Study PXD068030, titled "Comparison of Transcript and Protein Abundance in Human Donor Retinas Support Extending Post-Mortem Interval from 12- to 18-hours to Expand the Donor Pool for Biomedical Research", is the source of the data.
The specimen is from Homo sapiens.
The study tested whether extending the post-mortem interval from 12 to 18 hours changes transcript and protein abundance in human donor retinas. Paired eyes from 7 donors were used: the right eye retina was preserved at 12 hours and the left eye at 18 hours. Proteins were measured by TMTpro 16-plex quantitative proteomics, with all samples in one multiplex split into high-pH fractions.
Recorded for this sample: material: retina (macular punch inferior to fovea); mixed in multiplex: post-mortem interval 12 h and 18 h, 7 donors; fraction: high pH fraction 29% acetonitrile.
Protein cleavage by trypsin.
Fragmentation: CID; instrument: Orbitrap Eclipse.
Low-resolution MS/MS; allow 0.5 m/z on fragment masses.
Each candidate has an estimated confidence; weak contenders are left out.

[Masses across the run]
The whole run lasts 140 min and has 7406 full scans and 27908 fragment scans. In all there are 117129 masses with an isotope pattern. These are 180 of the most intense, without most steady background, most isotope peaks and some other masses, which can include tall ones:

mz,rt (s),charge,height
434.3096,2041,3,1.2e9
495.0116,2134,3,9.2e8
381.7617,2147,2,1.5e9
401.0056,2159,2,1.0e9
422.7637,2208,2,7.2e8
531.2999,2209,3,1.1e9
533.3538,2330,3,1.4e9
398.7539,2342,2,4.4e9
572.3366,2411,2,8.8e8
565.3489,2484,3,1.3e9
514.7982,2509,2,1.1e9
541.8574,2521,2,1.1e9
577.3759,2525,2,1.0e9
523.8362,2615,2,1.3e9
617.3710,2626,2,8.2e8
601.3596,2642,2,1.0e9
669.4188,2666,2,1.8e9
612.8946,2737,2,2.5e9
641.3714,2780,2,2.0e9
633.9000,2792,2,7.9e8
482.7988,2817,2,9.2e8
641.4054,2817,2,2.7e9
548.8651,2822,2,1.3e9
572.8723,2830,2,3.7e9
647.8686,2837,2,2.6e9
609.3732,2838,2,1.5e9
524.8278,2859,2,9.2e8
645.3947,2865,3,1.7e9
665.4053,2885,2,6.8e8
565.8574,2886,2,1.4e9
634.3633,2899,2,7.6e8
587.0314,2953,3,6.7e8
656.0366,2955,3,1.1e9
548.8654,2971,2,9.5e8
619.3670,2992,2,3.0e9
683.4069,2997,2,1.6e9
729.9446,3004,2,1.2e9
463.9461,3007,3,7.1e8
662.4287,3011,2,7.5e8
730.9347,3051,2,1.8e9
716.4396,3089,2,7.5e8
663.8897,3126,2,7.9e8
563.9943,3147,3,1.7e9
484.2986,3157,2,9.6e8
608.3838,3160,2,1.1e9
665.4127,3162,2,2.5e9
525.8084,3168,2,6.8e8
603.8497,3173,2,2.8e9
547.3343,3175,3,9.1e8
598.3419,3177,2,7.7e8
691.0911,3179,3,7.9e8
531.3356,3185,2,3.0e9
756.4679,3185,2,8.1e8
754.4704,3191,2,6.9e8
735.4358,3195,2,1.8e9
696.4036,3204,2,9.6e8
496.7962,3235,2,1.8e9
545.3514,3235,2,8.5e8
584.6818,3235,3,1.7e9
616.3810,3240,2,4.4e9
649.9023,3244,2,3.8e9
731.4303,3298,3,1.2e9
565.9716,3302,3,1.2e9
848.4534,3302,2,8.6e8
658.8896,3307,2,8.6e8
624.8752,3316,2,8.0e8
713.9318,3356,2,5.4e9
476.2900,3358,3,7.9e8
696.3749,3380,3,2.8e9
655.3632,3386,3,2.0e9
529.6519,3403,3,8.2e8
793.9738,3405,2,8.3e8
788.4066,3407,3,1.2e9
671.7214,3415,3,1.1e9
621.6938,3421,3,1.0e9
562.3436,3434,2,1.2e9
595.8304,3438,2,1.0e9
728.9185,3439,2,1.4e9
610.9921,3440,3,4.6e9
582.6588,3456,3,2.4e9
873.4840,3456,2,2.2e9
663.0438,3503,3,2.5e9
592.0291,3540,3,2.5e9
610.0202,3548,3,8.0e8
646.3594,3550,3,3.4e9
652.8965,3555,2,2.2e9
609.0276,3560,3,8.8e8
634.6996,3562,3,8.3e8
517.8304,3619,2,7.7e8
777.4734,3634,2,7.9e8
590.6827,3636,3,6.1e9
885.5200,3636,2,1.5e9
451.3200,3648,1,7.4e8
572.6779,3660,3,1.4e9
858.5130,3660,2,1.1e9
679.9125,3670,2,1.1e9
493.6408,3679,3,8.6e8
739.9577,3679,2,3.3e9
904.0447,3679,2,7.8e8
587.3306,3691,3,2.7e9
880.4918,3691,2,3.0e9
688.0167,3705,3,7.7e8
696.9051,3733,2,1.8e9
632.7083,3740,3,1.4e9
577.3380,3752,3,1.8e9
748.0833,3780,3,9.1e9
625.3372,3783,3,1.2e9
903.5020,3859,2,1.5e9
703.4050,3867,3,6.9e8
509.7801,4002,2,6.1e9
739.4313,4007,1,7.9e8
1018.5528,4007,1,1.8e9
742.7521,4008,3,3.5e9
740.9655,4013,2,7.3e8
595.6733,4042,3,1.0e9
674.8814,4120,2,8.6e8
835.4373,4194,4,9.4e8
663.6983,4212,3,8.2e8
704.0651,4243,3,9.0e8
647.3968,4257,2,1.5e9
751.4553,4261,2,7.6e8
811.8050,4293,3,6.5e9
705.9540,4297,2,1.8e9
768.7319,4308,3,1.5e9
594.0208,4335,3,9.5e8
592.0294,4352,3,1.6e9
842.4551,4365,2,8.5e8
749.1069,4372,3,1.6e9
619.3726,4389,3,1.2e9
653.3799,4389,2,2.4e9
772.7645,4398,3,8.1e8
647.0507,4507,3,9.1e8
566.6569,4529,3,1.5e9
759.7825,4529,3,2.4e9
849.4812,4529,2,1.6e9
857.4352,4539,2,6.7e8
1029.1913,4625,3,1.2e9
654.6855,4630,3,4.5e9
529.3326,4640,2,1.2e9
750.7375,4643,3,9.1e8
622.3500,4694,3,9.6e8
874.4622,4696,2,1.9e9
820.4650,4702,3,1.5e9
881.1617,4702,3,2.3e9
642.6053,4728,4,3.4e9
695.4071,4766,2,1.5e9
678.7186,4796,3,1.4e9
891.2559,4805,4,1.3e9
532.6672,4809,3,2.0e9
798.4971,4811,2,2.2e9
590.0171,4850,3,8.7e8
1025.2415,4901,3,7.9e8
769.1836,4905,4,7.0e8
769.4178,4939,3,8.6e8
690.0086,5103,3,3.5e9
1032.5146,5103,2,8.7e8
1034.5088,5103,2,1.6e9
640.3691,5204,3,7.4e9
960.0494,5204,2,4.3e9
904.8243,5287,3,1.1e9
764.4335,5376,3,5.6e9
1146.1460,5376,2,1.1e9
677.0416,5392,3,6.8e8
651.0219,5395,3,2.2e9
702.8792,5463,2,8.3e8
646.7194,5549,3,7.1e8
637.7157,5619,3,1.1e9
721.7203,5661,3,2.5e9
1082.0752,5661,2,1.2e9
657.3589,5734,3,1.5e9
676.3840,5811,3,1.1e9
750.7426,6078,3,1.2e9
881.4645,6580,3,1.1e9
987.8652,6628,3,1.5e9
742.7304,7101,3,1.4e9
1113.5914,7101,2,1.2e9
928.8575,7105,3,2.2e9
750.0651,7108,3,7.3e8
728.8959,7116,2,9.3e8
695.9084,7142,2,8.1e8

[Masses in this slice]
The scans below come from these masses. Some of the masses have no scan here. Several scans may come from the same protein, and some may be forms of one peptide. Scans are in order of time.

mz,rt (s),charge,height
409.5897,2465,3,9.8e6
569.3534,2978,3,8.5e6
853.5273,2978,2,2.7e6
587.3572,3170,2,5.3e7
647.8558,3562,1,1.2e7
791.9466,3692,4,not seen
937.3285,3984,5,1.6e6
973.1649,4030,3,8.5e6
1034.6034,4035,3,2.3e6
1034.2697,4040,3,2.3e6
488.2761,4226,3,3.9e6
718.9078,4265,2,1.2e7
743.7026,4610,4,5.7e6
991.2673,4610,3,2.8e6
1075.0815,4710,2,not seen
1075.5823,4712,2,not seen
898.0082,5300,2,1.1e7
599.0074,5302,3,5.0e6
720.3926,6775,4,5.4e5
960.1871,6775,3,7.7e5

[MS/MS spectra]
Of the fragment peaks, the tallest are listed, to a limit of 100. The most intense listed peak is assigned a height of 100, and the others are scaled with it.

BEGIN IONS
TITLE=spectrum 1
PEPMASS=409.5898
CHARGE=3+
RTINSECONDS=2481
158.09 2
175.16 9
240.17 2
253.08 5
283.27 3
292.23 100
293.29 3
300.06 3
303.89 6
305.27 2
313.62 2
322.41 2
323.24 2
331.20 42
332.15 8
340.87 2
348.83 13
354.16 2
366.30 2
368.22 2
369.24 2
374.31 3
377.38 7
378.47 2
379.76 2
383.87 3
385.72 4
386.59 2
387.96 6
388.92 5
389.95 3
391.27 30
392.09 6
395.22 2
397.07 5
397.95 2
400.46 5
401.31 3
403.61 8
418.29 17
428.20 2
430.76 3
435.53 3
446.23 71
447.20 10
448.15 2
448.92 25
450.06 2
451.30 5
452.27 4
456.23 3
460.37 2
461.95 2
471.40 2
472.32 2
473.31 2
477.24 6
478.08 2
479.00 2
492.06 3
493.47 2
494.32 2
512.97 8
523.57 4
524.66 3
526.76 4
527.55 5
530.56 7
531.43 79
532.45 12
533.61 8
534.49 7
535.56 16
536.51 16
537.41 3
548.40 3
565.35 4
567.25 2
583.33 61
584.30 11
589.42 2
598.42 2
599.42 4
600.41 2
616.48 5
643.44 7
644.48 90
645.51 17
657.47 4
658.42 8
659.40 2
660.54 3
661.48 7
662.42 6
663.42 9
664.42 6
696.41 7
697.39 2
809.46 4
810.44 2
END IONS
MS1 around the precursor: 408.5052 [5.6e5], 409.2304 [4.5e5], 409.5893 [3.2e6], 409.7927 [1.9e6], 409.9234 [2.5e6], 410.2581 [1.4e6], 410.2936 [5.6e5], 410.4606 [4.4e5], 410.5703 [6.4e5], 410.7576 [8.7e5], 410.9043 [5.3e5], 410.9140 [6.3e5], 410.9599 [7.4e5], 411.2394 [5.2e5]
Ions assigned: [(175.16, "y1"), (292.23, "y5++"), (331.20, "y3"), (348.83, "y6++"), (391.27, "b4++"), (418.29, "b1"), (446.23, "y4"), (447.20, "y4 isotope"), (448.92, "b5++"), (531.43, "b2"), (532.45, "b2 isotope"), (583.33, "y5"), (584.30, "y5 isotope"), (616.48, "a3"), (644.48, "b3"), (645.51, "b3 isotope"), (696.41, "y6"), (697.39, "y6 isotope"), (809.46, "y7"), (810.44, "y7 isotope")]
Interpretation: [TMTpro]-LLIHDGVR, high, 99%
Source protein: Phospholysine phosphohistidine inorganic pyrophosphate phosphatase (LHPP, Q9H008)

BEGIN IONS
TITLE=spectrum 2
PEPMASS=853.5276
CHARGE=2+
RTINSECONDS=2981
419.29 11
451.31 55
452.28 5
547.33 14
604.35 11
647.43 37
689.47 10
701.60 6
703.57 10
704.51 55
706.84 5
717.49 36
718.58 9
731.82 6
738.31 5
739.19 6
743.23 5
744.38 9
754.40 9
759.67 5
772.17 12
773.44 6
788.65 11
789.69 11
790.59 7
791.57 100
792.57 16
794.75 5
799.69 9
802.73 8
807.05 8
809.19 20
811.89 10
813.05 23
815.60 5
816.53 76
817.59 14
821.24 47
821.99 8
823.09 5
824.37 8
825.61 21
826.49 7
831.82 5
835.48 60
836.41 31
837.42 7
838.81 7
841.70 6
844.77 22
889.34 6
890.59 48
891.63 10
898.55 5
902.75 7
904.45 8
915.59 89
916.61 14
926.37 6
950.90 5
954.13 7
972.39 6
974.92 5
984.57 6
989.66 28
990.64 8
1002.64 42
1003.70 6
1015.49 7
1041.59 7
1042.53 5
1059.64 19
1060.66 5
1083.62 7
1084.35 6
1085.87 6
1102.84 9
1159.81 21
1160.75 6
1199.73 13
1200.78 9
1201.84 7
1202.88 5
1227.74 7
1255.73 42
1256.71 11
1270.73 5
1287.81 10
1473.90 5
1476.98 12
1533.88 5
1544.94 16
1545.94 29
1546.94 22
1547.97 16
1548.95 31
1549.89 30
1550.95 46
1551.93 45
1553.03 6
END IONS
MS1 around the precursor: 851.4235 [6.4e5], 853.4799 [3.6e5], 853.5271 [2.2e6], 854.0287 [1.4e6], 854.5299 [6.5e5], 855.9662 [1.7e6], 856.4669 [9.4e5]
Ions assigned: [(419.29, "b1"), (451.31, "y1"), (452.28, "y1 isotope"), (547.33, "b2"), (604.35, "b3"), (647.43, "y3"), (689.47, "a4"), (704.51, "y4"), (717.49, "b4"), (718.58, "b4 isotope"), (773.44, "y5-H2O"), (791.57, "y5"), (792.57, "y5 isotope"), (816.53, "b5"), (817.59, "b5 isotope"), (844.77, "p-H2O++"), (890.59, "y6"), (891.63, "y6 isotope"), (898.55, "b6-NH3"), (915.59, "b6"), (916.61, "b6 isotope"), (984.57, "b7-H2O"), (989.66, "y7"), (990.64, "y7 isotope"), (1002.64, "b7"), (1003.70, "b7 isotope"), (1041.59, "b8-H2O"), (1059.64, "b8"), (1060.66, "b8 isotope"), (1102.84, "y8"), (1159.81, "y9"), (1160.75, "y9 isotope"), (1227.74, "a10"), (1255.73, "b10"), (1256.71, "b10 isotope"), (1270.73, "y10-NH3"), (1287.81, "y10")]
Interpretation: [TMTpro]-NQGLVVSGPVK[TMTpro], high, 99%
Source protein: Microtubule-associated protein 6 (MAP6, Q96JE9)

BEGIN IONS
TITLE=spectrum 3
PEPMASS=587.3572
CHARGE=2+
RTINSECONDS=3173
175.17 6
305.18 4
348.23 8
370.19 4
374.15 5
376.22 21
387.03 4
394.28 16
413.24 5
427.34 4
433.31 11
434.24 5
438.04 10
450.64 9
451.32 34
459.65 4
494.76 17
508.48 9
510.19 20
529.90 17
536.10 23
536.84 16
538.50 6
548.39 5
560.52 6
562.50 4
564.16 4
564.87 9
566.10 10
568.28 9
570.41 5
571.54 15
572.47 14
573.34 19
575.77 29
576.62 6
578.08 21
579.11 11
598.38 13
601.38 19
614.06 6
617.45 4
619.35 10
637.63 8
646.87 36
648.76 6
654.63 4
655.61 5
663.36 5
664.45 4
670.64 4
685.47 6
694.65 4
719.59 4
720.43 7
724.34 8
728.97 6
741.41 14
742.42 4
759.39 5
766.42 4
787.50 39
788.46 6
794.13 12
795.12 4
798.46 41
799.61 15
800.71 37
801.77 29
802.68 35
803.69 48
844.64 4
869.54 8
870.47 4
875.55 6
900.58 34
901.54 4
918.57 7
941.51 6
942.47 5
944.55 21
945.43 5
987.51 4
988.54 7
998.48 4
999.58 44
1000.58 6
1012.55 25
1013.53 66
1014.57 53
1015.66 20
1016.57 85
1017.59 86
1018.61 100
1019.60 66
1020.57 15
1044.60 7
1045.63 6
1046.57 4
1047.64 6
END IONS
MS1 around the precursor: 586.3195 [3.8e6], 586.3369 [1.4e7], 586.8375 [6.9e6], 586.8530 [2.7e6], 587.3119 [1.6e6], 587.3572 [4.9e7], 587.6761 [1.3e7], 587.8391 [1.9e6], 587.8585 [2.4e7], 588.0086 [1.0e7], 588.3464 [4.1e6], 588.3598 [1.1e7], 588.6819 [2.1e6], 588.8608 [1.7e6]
Ions assigned: [(175.17, "y1"), (348.23, "a1"), (376.22, "b1"), (433.31, "b2"), (573.34, "y4"), (601.38, "b4"), (741.41, "y6"), (742.42, "y6 isotope"), (787.50, "b5"), (788.46, "b5 isotope"), (798.46, "y7"), (799.61, "y7 isotope"), (900.58, "b6"), (901.54, "b6 isotope"), (999.58, "b7"), (1000.58, "b7 isotope")]
Interpretation: [TMTpro]-AGPAWIVR, high, 99%
Source protein: Microtubule-associated protein 6 (MAP6, Q96JE9)

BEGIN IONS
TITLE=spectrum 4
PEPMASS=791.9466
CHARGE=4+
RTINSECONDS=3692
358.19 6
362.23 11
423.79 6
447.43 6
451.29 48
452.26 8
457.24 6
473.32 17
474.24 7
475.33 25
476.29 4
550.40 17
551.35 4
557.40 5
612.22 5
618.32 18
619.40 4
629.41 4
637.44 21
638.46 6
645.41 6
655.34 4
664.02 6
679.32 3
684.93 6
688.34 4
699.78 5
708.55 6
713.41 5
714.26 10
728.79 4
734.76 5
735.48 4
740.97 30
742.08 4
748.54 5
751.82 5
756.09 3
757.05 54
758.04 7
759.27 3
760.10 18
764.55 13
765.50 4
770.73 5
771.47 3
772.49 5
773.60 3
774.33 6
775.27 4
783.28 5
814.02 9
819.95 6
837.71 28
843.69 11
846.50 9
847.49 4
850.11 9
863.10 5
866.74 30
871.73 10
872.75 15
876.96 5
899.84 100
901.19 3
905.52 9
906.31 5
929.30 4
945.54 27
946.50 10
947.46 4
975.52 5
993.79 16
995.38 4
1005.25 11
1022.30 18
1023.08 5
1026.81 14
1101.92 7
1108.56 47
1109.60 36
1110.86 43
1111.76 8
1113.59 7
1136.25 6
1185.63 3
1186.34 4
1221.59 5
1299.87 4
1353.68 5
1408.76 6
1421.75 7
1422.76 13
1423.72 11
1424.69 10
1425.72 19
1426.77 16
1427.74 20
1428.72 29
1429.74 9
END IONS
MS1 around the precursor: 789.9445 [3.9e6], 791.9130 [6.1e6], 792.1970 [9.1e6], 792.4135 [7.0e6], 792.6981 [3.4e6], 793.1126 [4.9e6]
Ions assigned: [(451.29, "y1"), (452.26, "y1 isotope"), (473.32, "b6++"), (550.40, "y2"), (551.35, "y2 isotope"), (618.32, "b3"), (637.44, "y3"), (638.46, "y3 isotope"), (708.55, "y4"), (740.97, "y16+++"), (846.50, "b5"), (847.49, "b5 isotope"), (850.11, "y19+++"), (871.73, "b11++"), (945.54, "b6"), (946.50, "b6 isotope"), (993.79, "b13++"), (1022.30, "b14++"), (1026.81, "y14++"), (1110.86, "y16++"), (1113.59, "b8"), (1136.25, "b16++"), (1185.63, "b17++")]
Interpretation: [TMTpro]-NQAPMVPAPVK[TMTpro]DEGPMVSASVK[TMTpro], high, 99%
Source protein: Microtubule-associated protein 6 (MAP6, Q96JE9)

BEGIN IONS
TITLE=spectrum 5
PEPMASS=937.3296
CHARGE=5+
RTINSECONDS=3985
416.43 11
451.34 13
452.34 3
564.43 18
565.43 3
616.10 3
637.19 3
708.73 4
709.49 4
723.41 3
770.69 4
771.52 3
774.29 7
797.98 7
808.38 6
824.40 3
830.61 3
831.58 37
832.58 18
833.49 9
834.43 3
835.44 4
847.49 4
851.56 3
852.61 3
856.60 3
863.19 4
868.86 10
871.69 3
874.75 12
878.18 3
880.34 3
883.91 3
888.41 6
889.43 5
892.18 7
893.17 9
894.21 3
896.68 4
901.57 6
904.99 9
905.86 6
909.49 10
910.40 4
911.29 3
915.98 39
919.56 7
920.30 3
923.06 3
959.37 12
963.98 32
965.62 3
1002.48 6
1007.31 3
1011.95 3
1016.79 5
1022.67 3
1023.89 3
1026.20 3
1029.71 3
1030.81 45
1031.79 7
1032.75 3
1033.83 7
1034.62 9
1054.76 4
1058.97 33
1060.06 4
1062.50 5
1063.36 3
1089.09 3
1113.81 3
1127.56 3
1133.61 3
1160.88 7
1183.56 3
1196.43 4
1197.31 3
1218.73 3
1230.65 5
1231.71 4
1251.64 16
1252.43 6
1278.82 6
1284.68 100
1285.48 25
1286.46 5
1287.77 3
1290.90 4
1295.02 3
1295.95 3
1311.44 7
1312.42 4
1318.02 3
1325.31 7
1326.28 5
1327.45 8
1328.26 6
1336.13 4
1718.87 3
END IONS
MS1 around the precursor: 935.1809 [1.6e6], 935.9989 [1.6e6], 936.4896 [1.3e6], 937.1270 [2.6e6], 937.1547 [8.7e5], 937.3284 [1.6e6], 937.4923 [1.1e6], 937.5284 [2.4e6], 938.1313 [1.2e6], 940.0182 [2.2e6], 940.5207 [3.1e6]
Ions assigned: [(416.43, "y5++"), (451.34, "y1"), (452.34, "y1 isotope"), (564.43, "y2"), (565.43, "y2 isotope"), (831.58, "y5"), (832.58, "y5 isotope"), (1251.64, "y28+++ or b28+++"), (1284.68, "b29+++")]
Interpretation: [TMTpro]-ESLAQPVSDSSK[TMTpro]TQGPVATEPDK[TMTpro]DQGSVVPGLLK[TMTpro] at M+1, high, 98%
Source protein: Microtubule-associated protein 6 (MAP6, Q96JE9)

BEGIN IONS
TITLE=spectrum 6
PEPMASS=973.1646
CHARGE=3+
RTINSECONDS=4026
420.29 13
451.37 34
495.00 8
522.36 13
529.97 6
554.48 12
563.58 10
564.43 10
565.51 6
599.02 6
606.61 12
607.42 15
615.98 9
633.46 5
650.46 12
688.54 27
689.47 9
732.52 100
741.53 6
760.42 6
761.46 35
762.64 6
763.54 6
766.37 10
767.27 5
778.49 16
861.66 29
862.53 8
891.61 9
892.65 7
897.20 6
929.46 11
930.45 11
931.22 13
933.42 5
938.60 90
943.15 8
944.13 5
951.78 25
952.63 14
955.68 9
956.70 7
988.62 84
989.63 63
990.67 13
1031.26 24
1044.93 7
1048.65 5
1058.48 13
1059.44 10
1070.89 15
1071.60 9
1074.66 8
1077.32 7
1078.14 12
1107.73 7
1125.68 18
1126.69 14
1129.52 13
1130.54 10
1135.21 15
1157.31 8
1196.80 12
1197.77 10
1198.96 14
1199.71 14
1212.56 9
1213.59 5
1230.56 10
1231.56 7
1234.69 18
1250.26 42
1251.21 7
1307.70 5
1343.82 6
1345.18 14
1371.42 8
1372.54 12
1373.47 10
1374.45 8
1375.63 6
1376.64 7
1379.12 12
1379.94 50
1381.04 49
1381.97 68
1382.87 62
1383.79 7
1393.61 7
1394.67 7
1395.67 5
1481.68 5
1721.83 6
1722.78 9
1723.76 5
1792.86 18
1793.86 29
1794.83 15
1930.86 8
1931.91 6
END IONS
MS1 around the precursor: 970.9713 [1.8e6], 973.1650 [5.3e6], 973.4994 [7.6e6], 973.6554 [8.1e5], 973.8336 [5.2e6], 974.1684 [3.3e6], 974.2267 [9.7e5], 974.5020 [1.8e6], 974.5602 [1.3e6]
Ions assigned: [(420.29, "b1"), (451.37, "y1"), (495.00, "y6++"), (522.36, "y2"), (563.58, "y7++ or y12+++"), (599.02, "y8++"), (615.98, "b7++"), (633.46, "y3-NH3"), (650.46, "y3"), (760.42, "y4-H2O"), (761.46, "y4-NH3"), (762.64, "y4-NH3 isotope"), (766.37, "b3"), (767.27, "b3 isotope"), (778.49, "y4"), (861.66, "b11++"), (891.61, "y5"), (897.20, "b12++"), (929.46, "b4"), (930.45, "y14++"), (988.62, "y6"), (989.63, "y6 isotope"), (1058.48, "b5"), (1059.44, "b5 isotope"), (1070.89, "b15++"), (1107.73, "y7-H2O"), (1125.68, "y7"), (1126.69, "y7 isotope"), (1129.52, "b6"), (1130.54, "b6 isotope"), (1196.80, "y8"), (1197.77, "y8 isotope"), (1198.96, "b17++"), (1212.56, "b7-H2O"), (1213.59, "b7-H2O isotope"), (1230.56, "b7"), (1231.56, "b7 isotope"), (1393.61, "b8"), (1721.83, "b11"), (1792.86, "b12")]
Interpretation: [TMTpro]-DWC[Carbamidomethyl]YEATYSQLAHPIQQAK[TMTpro], high, 99%
Source protein: Mitochondrial import inner membrane translocase subunit TIM44 (TIMM44, O43615)

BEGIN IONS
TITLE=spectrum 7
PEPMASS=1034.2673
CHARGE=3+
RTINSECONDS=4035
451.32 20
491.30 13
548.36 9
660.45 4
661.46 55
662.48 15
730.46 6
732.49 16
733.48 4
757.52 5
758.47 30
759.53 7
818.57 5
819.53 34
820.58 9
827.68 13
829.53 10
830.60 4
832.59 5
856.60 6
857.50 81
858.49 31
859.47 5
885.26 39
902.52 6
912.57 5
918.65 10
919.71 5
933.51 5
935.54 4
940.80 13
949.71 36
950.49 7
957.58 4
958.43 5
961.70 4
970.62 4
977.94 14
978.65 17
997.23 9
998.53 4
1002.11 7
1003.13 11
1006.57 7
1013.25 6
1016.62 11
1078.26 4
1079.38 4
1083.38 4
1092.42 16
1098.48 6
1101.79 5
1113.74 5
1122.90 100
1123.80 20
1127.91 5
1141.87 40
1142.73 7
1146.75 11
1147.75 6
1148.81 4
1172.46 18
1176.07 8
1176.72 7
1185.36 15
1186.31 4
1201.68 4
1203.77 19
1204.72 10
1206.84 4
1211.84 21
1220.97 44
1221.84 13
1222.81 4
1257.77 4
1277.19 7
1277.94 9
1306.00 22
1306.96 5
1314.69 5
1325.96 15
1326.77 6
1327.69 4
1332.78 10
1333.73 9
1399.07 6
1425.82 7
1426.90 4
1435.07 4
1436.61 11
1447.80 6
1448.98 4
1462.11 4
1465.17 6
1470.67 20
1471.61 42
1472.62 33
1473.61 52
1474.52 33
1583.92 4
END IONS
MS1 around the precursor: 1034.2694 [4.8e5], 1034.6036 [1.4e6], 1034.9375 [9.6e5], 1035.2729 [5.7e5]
Ions assigned: [(451.32, "y1"), (491.30, "b2"), (548.36, "b3"), (661.46, "y3"), (662.48, "y3 isotope"), (730.46, "a5"), (732.49, "y4"), (733.48, "y4 isotope"), (758.47, "b5"), (759.53, "b5 isotope"), (819.53, "y5"), (820.58, "y5 isotope"), (827.68, "b11++"), (829.53, "a6"), (857.50, "b6"), (858.49, "b6 isotope"), (885.26, "b12++"), (918.65, "y6"), (919.71, "y6 isotope"), (940.80, "y12++ or b13-H2O++"), (949.71, "b13++"), (977.94, "b14++"), (1092.42, "b16++"), (1122.90, "y16++"), (1141.87, "b17++"), (1146.75, "y8"), (1147.75, "y8 isotope"), (1172.46, "y17++"), (1185.36, "b18++"), (1203.77, "y9"), (1204.72, "y9 isotope"), (1211.84, "b19-H2O++"), (1220.97, "b19++"), (1277.19, "y19++"), (1306.00, "y20++"), (1325.96, "b21++"), (1332.78, "y10"), (1333.73, "y10 isotope"), (1447.80, "y11"), (1448.98, "y11 isotope")]
Interpretation: [TMTpro]-GEGPIVPAPVK[TMTpro]DEGPMVSAPIK[TMTpro], high, 99%
Source protein: Microtubule-associated protein 6 (MAP6, Q96JE9)

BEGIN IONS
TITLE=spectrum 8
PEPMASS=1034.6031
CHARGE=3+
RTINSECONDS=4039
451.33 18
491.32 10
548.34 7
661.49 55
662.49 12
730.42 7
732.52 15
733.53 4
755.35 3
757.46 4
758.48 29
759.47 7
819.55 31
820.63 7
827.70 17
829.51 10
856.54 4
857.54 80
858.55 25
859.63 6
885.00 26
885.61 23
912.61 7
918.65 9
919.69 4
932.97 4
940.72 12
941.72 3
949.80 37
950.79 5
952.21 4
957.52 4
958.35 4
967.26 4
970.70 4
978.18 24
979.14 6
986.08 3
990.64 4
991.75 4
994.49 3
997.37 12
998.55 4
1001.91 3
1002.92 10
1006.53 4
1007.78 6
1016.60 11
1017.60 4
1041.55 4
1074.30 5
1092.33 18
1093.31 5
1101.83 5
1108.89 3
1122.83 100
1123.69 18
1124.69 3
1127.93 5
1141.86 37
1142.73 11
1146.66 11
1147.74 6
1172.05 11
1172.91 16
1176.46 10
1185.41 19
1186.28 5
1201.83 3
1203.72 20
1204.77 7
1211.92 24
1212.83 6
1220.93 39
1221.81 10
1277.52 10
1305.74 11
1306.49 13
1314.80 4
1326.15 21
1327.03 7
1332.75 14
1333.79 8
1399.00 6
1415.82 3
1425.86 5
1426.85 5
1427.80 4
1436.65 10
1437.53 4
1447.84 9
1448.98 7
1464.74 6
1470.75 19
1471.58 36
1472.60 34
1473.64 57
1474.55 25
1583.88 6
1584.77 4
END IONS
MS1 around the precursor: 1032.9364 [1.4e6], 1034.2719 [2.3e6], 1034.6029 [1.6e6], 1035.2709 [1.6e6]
Ions assigned: [(451.33, "y1"), (491.32, "b2"), (548.34, "b3"), (661.49, "y3"), (662.49, "y3 isotope"), (730.42, "a5"), (732.52, "y4"), (733.53, "y4 isotope"), (758.48, "b5"), (759.47, "b5 isotope"), (819.55, "y5"), (820.63, "y5 isotope"), (827.70, "b11++"), (829.51, "a6"), (857.54, "b6"), (858.55, "b6 isotope"), (885.00, "b12++"), (918.65, "y6"), (919.69, "y6 isotope"), (940.72, "y12++ or b13-H2O++"), (949.80, "b13++"), (978.18, "b14++"), (1074.30, "y15++"), (1092.33, "b16++"), (1122.83, "y16++"), (1141.86, "b17++"), (1146.66, "y8"), (1147.74, "y8 isotope"), (1172.05, "y17++"), (1185.41, "b18++"), (1203.72, "y9"), (1204.77, "y9 isotope"), (1211.92, "b19-H2O++"), (1220.93, "b19++"), (1277.52, "y19++"), (1305.74, "y20++"), (1314.80, "y10-H2O"), (1326.15, "b21++"), (1332.75, "y10"), (1333.79, "y10 isotope"), (1447.84, "y11"), (1448.98, "y11 isotope")]
Interpretation: [TMTpro]-GEGPIVPAPVK[TMTpro]DEGPMVSAPIK[TMTpro] at M+1, high, 99%
Source protein: Microtubule-associated protein 6 (MAP6, Q96JE9)

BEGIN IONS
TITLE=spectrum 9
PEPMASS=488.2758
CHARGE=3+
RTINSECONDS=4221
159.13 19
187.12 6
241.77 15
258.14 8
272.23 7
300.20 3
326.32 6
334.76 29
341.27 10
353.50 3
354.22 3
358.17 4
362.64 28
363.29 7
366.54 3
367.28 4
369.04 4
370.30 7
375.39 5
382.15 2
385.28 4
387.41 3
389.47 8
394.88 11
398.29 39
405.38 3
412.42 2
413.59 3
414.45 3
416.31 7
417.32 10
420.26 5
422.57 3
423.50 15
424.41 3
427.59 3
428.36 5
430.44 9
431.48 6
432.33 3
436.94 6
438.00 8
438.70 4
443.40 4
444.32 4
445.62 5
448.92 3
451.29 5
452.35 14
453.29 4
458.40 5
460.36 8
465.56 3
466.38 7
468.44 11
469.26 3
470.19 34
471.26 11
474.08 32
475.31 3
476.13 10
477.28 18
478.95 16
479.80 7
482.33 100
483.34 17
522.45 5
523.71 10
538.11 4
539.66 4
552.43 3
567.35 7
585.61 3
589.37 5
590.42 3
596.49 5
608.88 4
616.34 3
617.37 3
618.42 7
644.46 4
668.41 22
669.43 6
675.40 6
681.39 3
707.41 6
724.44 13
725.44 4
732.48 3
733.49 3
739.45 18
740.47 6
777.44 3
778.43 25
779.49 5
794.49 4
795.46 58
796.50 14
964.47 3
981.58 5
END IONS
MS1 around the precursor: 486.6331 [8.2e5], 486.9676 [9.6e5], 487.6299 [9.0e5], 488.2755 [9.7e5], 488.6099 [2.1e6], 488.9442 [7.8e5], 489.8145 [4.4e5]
Ions assigned: [(159.13, "immonium W"), (241.77, "y4++"), (272.23, "y2"), (334.76, "y5++"), (362.64, "b3++"), (367.28, "y3-H2O"), (385.28, "y3"), (398.29, "b4++"), (420.26, "b1"), (482.33, "y4"), (483.34, "y4 isotope"), (567.35, "b2"), (668.41, "y5"), (669.43, "y5 isotope"), (707.41, "b3-NH3"), (724.44, "b3"), (725.44, "b3 isotope"), (739.45, "y6"), (740.47, "y6 isotope"), (778.43, "b4-NH3"), (779.49, "b4-NH3 isotope"), (795.46, "b4"), (796.50, "b4 isotope"), (981.58, "b5")]
Interpretation: [TMTpro]-DFR[Deamidated]AWPLPR, fairly high, 90%
Source protein: Microtubule-associated protein 6 (MAP6, Q96JE9)

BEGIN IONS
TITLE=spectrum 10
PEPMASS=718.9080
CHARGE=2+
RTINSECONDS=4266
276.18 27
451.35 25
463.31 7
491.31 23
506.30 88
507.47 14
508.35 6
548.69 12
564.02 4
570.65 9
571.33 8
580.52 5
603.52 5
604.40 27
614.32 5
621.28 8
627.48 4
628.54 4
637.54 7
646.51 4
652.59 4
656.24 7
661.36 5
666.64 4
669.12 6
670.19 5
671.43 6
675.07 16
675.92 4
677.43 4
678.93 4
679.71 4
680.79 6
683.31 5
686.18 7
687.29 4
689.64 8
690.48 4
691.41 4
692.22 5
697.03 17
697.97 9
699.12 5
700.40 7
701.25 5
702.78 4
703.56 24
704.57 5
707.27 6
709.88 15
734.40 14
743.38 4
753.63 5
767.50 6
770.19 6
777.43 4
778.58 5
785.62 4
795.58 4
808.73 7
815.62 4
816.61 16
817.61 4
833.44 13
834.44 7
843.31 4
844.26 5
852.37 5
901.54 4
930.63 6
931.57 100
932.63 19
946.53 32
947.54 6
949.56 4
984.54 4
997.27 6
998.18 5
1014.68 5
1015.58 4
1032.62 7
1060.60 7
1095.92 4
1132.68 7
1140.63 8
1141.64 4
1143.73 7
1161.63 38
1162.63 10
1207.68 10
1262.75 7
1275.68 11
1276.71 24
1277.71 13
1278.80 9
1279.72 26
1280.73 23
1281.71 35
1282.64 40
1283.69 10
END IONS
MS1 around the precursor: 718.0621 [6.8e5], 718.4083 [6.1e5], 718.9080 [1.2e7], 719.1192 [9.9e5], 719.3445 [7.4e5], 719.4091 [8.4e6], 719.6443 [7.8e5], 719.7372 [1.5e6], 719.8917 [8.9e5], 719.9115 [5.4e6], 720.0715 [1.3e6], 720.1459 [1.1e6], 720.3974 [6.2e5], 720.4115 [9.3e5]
Ions assigned: [(276.18, "y2"), (463.31, "a1"), (491.31, "b1"), (506.30, "y4"), (507.47, "y4 isotope"), (604.40, "b2"), (621.28, "y5"), (703.56, "b3"), (704.57, "b3 isotope"), (709.88, "p-H2O++"), (734.40, "y6"), (816.61, "b4"), (817.61, "b4 isotope"), (833.44, "y7"), (834.44, "y7 isotope"), (931.57, "b5"), (932.63, "b5 isotope"), (946.53, "y8"), (947.54, "y8 isotope"), (1014.68, "b6-H2O"), (1015.58, "b6-H2O isotope"), (1032.62, "b6"), (1143.73, "b7-H2O"), (1161.63, "b7"), (1162.63, "b7 isotope"), (1262.75, "b8")]
Interpretation: [TMTpro]-WLVLDTETR, high, 99%
Source protein: Echinoderm microtubule-associated protein-like 3 (EML3, Q32P44)

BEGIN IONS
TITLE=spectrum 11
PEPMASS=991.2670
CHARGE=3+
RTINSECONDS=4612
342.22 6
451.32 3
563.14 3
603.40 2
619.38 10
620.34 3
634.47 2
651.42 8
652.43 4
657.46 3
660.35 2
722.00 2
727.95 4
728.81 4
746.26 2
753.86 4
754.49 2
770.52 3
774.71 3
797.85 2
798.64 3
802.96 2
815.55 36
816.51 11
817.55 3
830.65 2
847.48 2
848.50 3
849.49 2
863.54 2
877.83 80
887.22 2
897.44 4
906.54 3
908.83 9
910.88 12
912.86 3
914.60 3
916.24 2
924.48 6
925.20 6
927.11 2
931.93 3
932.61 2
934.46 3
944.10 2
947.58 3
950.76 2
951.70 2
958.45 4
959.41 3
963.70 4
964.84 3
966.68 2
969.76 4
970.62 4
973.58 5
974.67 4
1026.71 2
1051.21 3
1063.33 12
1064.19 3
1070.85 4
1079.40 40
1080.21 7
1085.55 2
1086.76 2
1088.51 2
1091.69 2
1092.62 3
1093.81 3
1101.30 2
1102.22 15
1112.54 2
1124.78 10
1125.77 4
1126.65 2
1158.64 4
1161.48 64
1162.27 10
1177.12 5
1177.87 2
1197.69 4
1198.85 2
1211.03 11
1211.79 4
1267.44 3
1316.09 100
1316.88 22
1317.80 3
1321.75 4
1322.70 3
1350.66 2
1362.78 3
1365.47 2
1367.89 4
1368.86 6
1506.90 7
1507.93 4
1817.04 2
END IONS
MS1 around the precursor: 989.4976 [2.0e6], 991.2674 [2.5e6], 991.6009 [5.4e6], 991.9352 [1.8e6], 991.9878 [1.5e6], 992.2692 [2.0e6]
Ions assigned: [(342.22, "b3"), (451.32, "y1"), (619.38, "y3"), (620.34, "y3 isotope"), (651.42, "b6"), (652.43, "b6 isotope"), (815.55, "y5"), (816.51, "y5 isotope"), (847.48, "b8"), (877.83, "y19+++"), (910.88, "y20+++"), (914.60, "y6"), (1063.33, "y14++"), (1079.40, "b17++"), (1124.78, "y8"), (1125.77, "y8 isotope"), (1161.48, "y16++"), (1211.03, "y17++"), (1267.44, "y18++"), (1316.09, "y19++"), (1365.47, "y20++"), (1367.89, "y10")]
Interpretation: NQVPIVPVPLK[TMTpro]DQDPLVPVPAK[TMTpro], high, 99%
Source protein: Microtubule-associated protein 6 (MAP6, Q96JE9)

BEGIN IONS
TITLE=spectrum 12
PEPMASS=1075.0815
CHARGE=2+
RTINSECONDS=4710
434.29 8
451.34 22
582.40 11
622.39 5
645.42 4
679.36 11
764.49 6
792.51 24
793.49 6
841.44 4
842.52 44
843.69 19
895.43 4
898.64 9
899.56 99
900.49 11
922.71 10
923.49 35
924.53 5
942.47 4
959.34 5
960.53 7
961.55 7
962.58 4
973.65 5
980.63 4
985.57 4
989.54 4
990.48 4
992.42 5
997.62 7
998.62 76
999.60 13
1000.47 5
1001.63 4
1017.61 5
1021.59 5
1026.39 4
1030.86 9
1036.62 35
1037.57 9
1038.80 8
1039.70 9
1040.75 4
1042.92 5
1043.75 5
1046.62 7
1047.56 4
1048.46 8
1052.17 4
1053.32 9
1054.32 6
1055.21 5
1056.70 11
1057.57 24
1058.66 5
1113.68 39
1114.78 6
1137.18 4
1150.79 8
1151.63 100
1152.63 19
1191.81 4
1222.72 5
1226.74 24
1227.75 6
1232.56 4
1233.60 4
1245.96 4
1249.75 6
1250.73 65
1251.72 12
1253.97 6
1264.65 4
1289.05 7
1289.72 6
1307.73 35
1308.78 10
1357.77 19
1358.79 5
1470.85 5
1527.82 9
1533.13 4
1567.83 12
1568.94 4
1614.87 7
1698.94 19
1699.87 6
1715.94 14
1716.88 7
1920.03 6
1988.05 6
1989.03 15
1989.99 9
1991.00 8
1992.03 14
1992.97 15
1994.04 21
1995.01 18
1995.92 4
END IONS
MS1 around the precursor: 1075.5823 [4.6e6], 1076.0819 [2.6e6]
Ions assigned: [(434.29, "b1"), (451.34, "y1"), (582.40, "y2"), (622.39, "b3"), (679.36, "b4"), (792.51, "b5"), (793.49, "b5 isotope"), (842.52, "y4"), (843.69, "y4 isotope"), (899.56, "y5"), (900.49, "y5 isotope"), (923.49, "b6"), (924.53, "b6 isotope"), (980.63, "y6-H2O"), (998.62, "y6"), (999.60, "y6 isotope"), (1036.62, "b7"), (1037.57, "b7 isotope"), (1113.68, "y7"), (1114.78, "y7 isotope"), (1151.63, "b8"), (1152.63, "b8 isotope"), (1222.72, "a9"), (1226.74, "y8"), (1227.75, "y8 isotope"), (1250.73, "b9"), (1251.72, "b9 isotope"), (1289.72, "b10-H2O"), (1307.73, "b10"), (1308.78, "b10 isotope"), (1357.77, "y9"), (1358.79, "y9 isotope"), (1470.85, "y10"), (1527.82, "y11"), (1567.83, "b12"), (1568.94, "b12 isotope"), (1614.87, "y12"), (1698.94, "b13 or y13-NH3"), (1715.94, "y13"), (1716.88, "y13 isotope")]
Interpretation: [TMTpro]-ETSGLMLDVGPYMK[TMTpro], high, 99%
Source protein: Phospholysine phosphohistidine inorganic pyrophosphate phosphatase (LHPP, Q9H008)

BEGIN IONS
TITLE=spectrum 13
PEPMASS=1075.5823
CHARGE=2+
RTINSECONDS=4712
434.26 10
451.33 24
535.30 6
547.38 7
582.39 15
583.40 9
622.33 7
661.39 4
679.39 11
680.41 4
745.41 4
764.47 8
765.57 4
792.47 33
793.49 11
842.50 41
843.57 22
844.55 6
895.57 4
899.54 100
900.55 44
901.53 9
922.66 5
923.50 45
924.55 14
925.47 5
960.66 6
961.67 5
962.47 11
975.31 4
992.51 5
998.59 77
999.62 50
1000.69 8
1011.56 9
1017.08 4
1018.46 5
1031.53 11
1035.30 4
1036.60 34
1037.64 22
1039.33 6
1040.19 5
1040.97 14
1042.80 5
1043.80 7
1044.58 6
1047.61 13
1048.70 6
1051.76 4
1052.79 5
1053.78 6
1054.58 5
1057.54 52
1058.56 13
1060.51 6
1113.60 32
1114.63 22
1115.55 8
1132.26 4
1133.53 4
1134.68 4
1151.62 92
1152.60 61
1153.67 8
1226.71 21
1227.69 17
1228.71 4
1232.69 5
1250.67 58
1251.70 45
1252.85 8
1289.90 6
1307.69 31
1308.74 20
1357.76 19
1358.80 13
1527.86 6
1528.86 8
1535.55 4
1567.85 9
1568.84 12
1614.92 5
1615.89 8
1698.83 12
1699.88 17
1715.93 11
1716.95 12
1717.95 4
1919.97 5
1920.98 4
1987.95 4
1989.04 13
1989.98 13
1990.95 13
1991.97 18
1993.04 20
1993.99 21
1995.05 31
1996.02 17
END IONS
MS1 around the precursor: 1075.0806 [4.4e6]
Ions assigned: [(434.26, "b1"), (451.33, "y1"), (535.30, "b2"), (582.39, "y2"), (622.33, "b3"), (661.39, "b4-H2O"), (679.39, "b4"), (680.41, "b4 isotope"), (745.41, "y3"), (792.47, "b5"), (793.49, "b5 isotope"), (842.50, "y4"), (843.57, "y4 isotope"), (895.57, "a6"), (899.54, "y5"), (900.55, "y5 isotope"), (923.50, "b6"), (924.55, "b6 isotope"), (998.59, "y6"), (999.62, "y6 isotope"), (1036.60, "b7"), (1037.64, "b7 isotope"), (1113.60, "y7"), (1114.63, "y7 isotope"), (1133.53, "b8-H2O"), (1151.62, "b8"), (1152.60, "b8 isotope"), (1226.71, "y8"), (1227.69, "y8 isotope"), (1232.69, "b9-H2O"), (1250.67, "b9"), (1251.70, "b9 isotope"), (1307.69, "b10"), (1308.74, "b10 isotope"), (1357.76, "y9"), (1358.80, "y9 isotope"), (1527.86, "y11"), (1567.85, "b12"), (1614.92, "y12"), (1698.83, "b13"), (1715.93, "y13"), (1716.95, "y13 isotope")]
Interpretation: [TMTpro]-ETSGLMLDVGPYMK[TMTpro] at M+1, high, 99%
Source protein: Phospholysine phosphohistidine inorganic pyrophosphate phosphatase (LHPP, Q9H008)

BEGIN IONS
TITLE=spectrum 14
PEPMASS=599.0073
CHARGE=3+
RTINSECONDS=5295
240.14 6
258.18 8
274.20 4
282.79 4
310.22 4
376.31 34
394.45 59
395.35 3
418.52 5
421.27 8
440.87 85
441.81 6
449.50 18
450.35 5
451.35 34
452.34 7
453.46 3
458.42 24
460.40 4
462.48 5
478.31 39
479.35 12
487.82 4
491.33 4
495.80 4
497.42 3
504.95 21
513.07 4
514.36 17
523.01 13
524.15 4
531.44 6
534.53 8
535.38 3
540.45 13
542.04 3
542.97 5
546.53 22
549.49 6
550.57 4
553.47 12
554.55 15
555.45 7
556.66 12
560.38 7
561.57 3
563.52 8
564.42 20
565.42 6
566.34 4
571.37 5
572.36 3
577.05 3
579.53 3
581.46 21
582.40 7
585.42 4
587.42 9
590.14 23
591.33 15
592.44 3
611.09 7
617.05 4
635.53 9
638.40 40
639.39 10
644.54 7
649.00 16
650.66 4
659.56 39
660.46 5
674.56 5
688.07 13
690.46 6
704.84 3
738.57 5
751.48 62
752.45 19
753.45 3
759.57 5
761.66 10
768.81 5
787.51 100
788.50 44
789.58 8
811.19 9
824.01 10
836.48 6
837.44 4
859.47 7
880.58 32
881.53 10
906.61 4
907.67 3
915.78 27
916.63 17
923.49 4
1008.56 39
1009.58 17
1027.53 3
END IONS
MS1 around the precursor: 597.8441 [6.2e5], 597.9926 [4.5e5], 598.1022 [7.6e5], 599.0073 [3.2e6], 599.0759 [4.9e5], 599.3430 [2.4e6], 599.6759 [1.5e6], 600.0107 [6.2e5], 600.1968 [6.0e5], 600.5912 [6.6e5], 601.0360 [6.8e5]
Ions assigned: [(274.20, "y2"), (376.31, "b1"), (394.45, "y7++"), (421.27, "y3"), (440.87, "b5++"), (458.42, "y8++"), (478.31, "y4"), (479.35, "y4 isotope"), (491.33, "b2"), (504.95, "b6++"), (523.01, "y9++"), (553.47, "b7++"), (638.40, "b3"), (639.39, "b3 isotope"), (659.56, "b9++"), (688.07, "b10++"), (690.46, "y6"), (751.48, "b4"), (752.45, "b4 isotope"), (761.66, "b11++"), (787.51, "y7"), (788.50, "y7 isotope"), (811.19, "b12++"), (880.58, "b5"), (881.53, "b5 isotope"), (1008.56, "b6"), (1009.58, "b6 isotope")]
Interpretation: [TMTpro]-ADFLEQPVLGFVR, high, 99%
Source protein: Band 3 anion transport protein (SLC4A1, P02730)

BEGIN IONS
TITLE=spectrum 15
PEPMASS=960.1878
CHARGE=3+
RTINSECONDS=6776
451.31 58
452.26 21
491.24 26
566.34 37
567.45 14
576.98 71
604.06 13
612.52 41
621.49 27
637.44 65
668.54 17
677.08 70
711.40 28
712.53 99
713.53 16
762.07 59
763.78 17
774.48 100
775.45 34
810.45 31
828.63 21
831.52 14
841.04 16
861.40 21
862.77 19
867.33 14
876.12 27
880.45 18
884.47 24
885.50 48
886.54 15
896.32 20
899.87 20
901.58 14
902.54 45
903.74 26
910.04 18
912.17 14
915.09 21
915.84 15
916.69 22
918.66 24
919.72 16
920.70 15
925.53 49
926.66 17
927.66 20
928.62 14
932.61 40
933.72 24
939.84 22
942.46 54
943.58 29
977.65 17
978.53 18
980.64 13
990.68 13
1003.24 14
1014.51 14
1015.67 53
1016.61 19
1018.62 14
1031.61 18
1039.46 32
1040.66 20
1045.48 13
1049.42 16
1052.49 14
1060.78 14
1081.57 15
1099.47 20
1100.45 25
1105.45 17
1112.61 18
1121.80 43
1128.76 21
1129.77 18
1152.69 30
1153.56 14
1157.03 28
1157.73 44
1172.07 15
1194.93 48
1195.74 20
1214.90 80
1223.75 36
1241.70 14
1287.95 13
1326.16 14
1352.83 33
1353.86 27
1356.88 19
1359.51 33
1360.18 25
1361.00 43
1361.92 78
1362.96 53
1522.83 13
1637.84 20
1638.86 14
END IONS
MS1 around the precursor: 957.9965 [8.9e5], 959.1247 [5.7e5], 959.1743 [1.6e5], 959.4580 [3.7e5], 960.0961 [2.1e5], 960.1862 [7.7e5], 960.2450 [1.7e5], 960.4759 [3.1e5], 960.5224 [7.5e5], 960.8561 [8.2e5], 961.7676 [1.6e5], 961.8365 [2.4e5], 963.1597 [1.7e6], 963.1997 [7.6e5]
Ions assigned: [(451.31, "y1"), (452.26, "y1 isotope"), (491.24, "b2"), (566.34, "y2"), (567.45, "y2 isotope"), (621.49, "y8++"), (637.44, "y3"), (677.08, "b10++"), (711.40, "b4"), (712.53, "b11++"), (762.07, "b12++"), (774.48, "y4"), (775.45, "y4 isotope"), (810.45, "b5"), (828.63, "y12++"), (876.12, "b14++"), (902.54, "y5"), (925.53, "b6"), (926.66, "b6 isotope"), (932.61, "b15++"), (977.65, "y15++"), (1015.67, "y6"), (1016.61, "y6 isotope"), (1039.46, "b7"), (1112.61, "b18-H2O++"), (1121.80, "b18++"), (1128.76, "y7"), (1129.77, "y7 isotope"), (1152.69, "b8"), (1153.56, "b8 isotope"), (1194.93, "y19++"), (1214.90, "b20++"), (1223.75, "b9"), (1241.70, "y8"), (1352.83, "b10"), (1353.86, "b10 isotope"), (1356.88, "y9"), (1522.83, "b12"), (1637.84, "b13"), (1638.86, "b13 isotope")]
Interpretation: [TMTpro]-ADGYVDNLAEAVDLLLQHADK[TMTpro], high, 99%
Source protein: Phospholysine phosphohistidine inorganic pyrophosphate phosphatase (LHPP, Q9H008)

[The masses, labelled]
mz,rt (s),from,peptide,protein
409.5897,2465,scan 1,[TMTpro]-LLIHDGVR,LHPP
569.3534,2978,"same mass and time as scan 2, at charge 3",[TMTpro]-NQGLVVSGPVK[TMTpro],MAP6
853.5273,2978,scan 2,[TMTpro]-NQGLVVSGPVK[TMTpro],MAP6
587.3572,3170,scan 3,[TMTpro]-AGPAWIVR,MAP6
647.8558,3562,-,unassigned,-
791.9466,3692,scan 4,[TMTpro]-NQAPMVPAPVK[TMTpro]DEGPMVSASVK[TMTpro],MAP6
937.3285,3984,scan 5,[TMTpro]-ESLAQPVSDSSK[TMTpro]TQGPVATEPDK[TMTpro]DQGSVVPGLLK[TMTpro] at M+1,MAP6
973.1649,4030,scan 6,[TMTpro]-DWC[Carbamidomethyl]YEATYSQLAHPIQQAK[TMTpro],TIMM44
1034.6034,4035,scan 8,[TMTpro]-GEGPIVPAPVK[TMTpro]DEGPMVSAPIK[TMTpro] at M+1,MAP6
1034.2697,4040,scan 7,[TMTpro]-GEGPIVPAPVK[TMTpro]DEGPMVSAPIK[TMTpro],MAP6
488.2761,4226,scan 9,[TMTpro]-DFR[Deamidated]AWPLPR,MAP6
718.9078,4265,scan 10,[TMTpro]-WLVLDTETR,EML3
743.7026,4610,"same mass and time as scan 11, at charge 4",NQVPIVPVPLK[TMTpro]DQDPLVPVPAK[TMTpro],MAP6
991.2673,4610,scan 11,NQVPIVPVPLK[TMTpro]DQDPLVPVPAK[TMTpro],MAP6
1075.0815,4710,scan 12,[TMTpro]-ETSGLMLDVGPYMK[TMTpro],LHPP
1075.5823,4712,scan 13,[TMTpro]-ETSGLMLDVGPYMK[TMTpro] at M+1,LHPP
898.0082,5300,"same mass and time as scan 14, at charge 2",[TMTpro]-ADFLEQPVLGFVR,SLC4A1
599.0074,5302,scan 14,[TMTpro]-ADFLEQPVLGFVR,SLC4A1
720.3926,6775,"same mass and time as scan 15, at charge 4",[TMTpro]-ADGYVDNLAEAVDLLLQHADK[TMTpro],LHPP
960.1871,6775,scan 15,[TMTpro]-ADGYVDNLAEAVDLLLQHADK[TMTpro],LHPP

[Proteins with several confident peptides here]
- Scans 1, 12, 13 and 15: 3 peptides of Phospholysine phosphohistidine inorganic pyrophosphate phosphatase (LHPP, Q9H008). These scans cover residues 100-107, 161-174 and 250-270 of its 270 residues.
- Scans 2, 3, 4, 5, 7, 8, 9 and 11: 7 peptides of Microtubule-associated protein 6 (MAP6, Q96JE9). These scans cover residues 159-167, 242-249, 439-472, 572-593, 616-637, 671-681 and 748-769 of its 813 residues.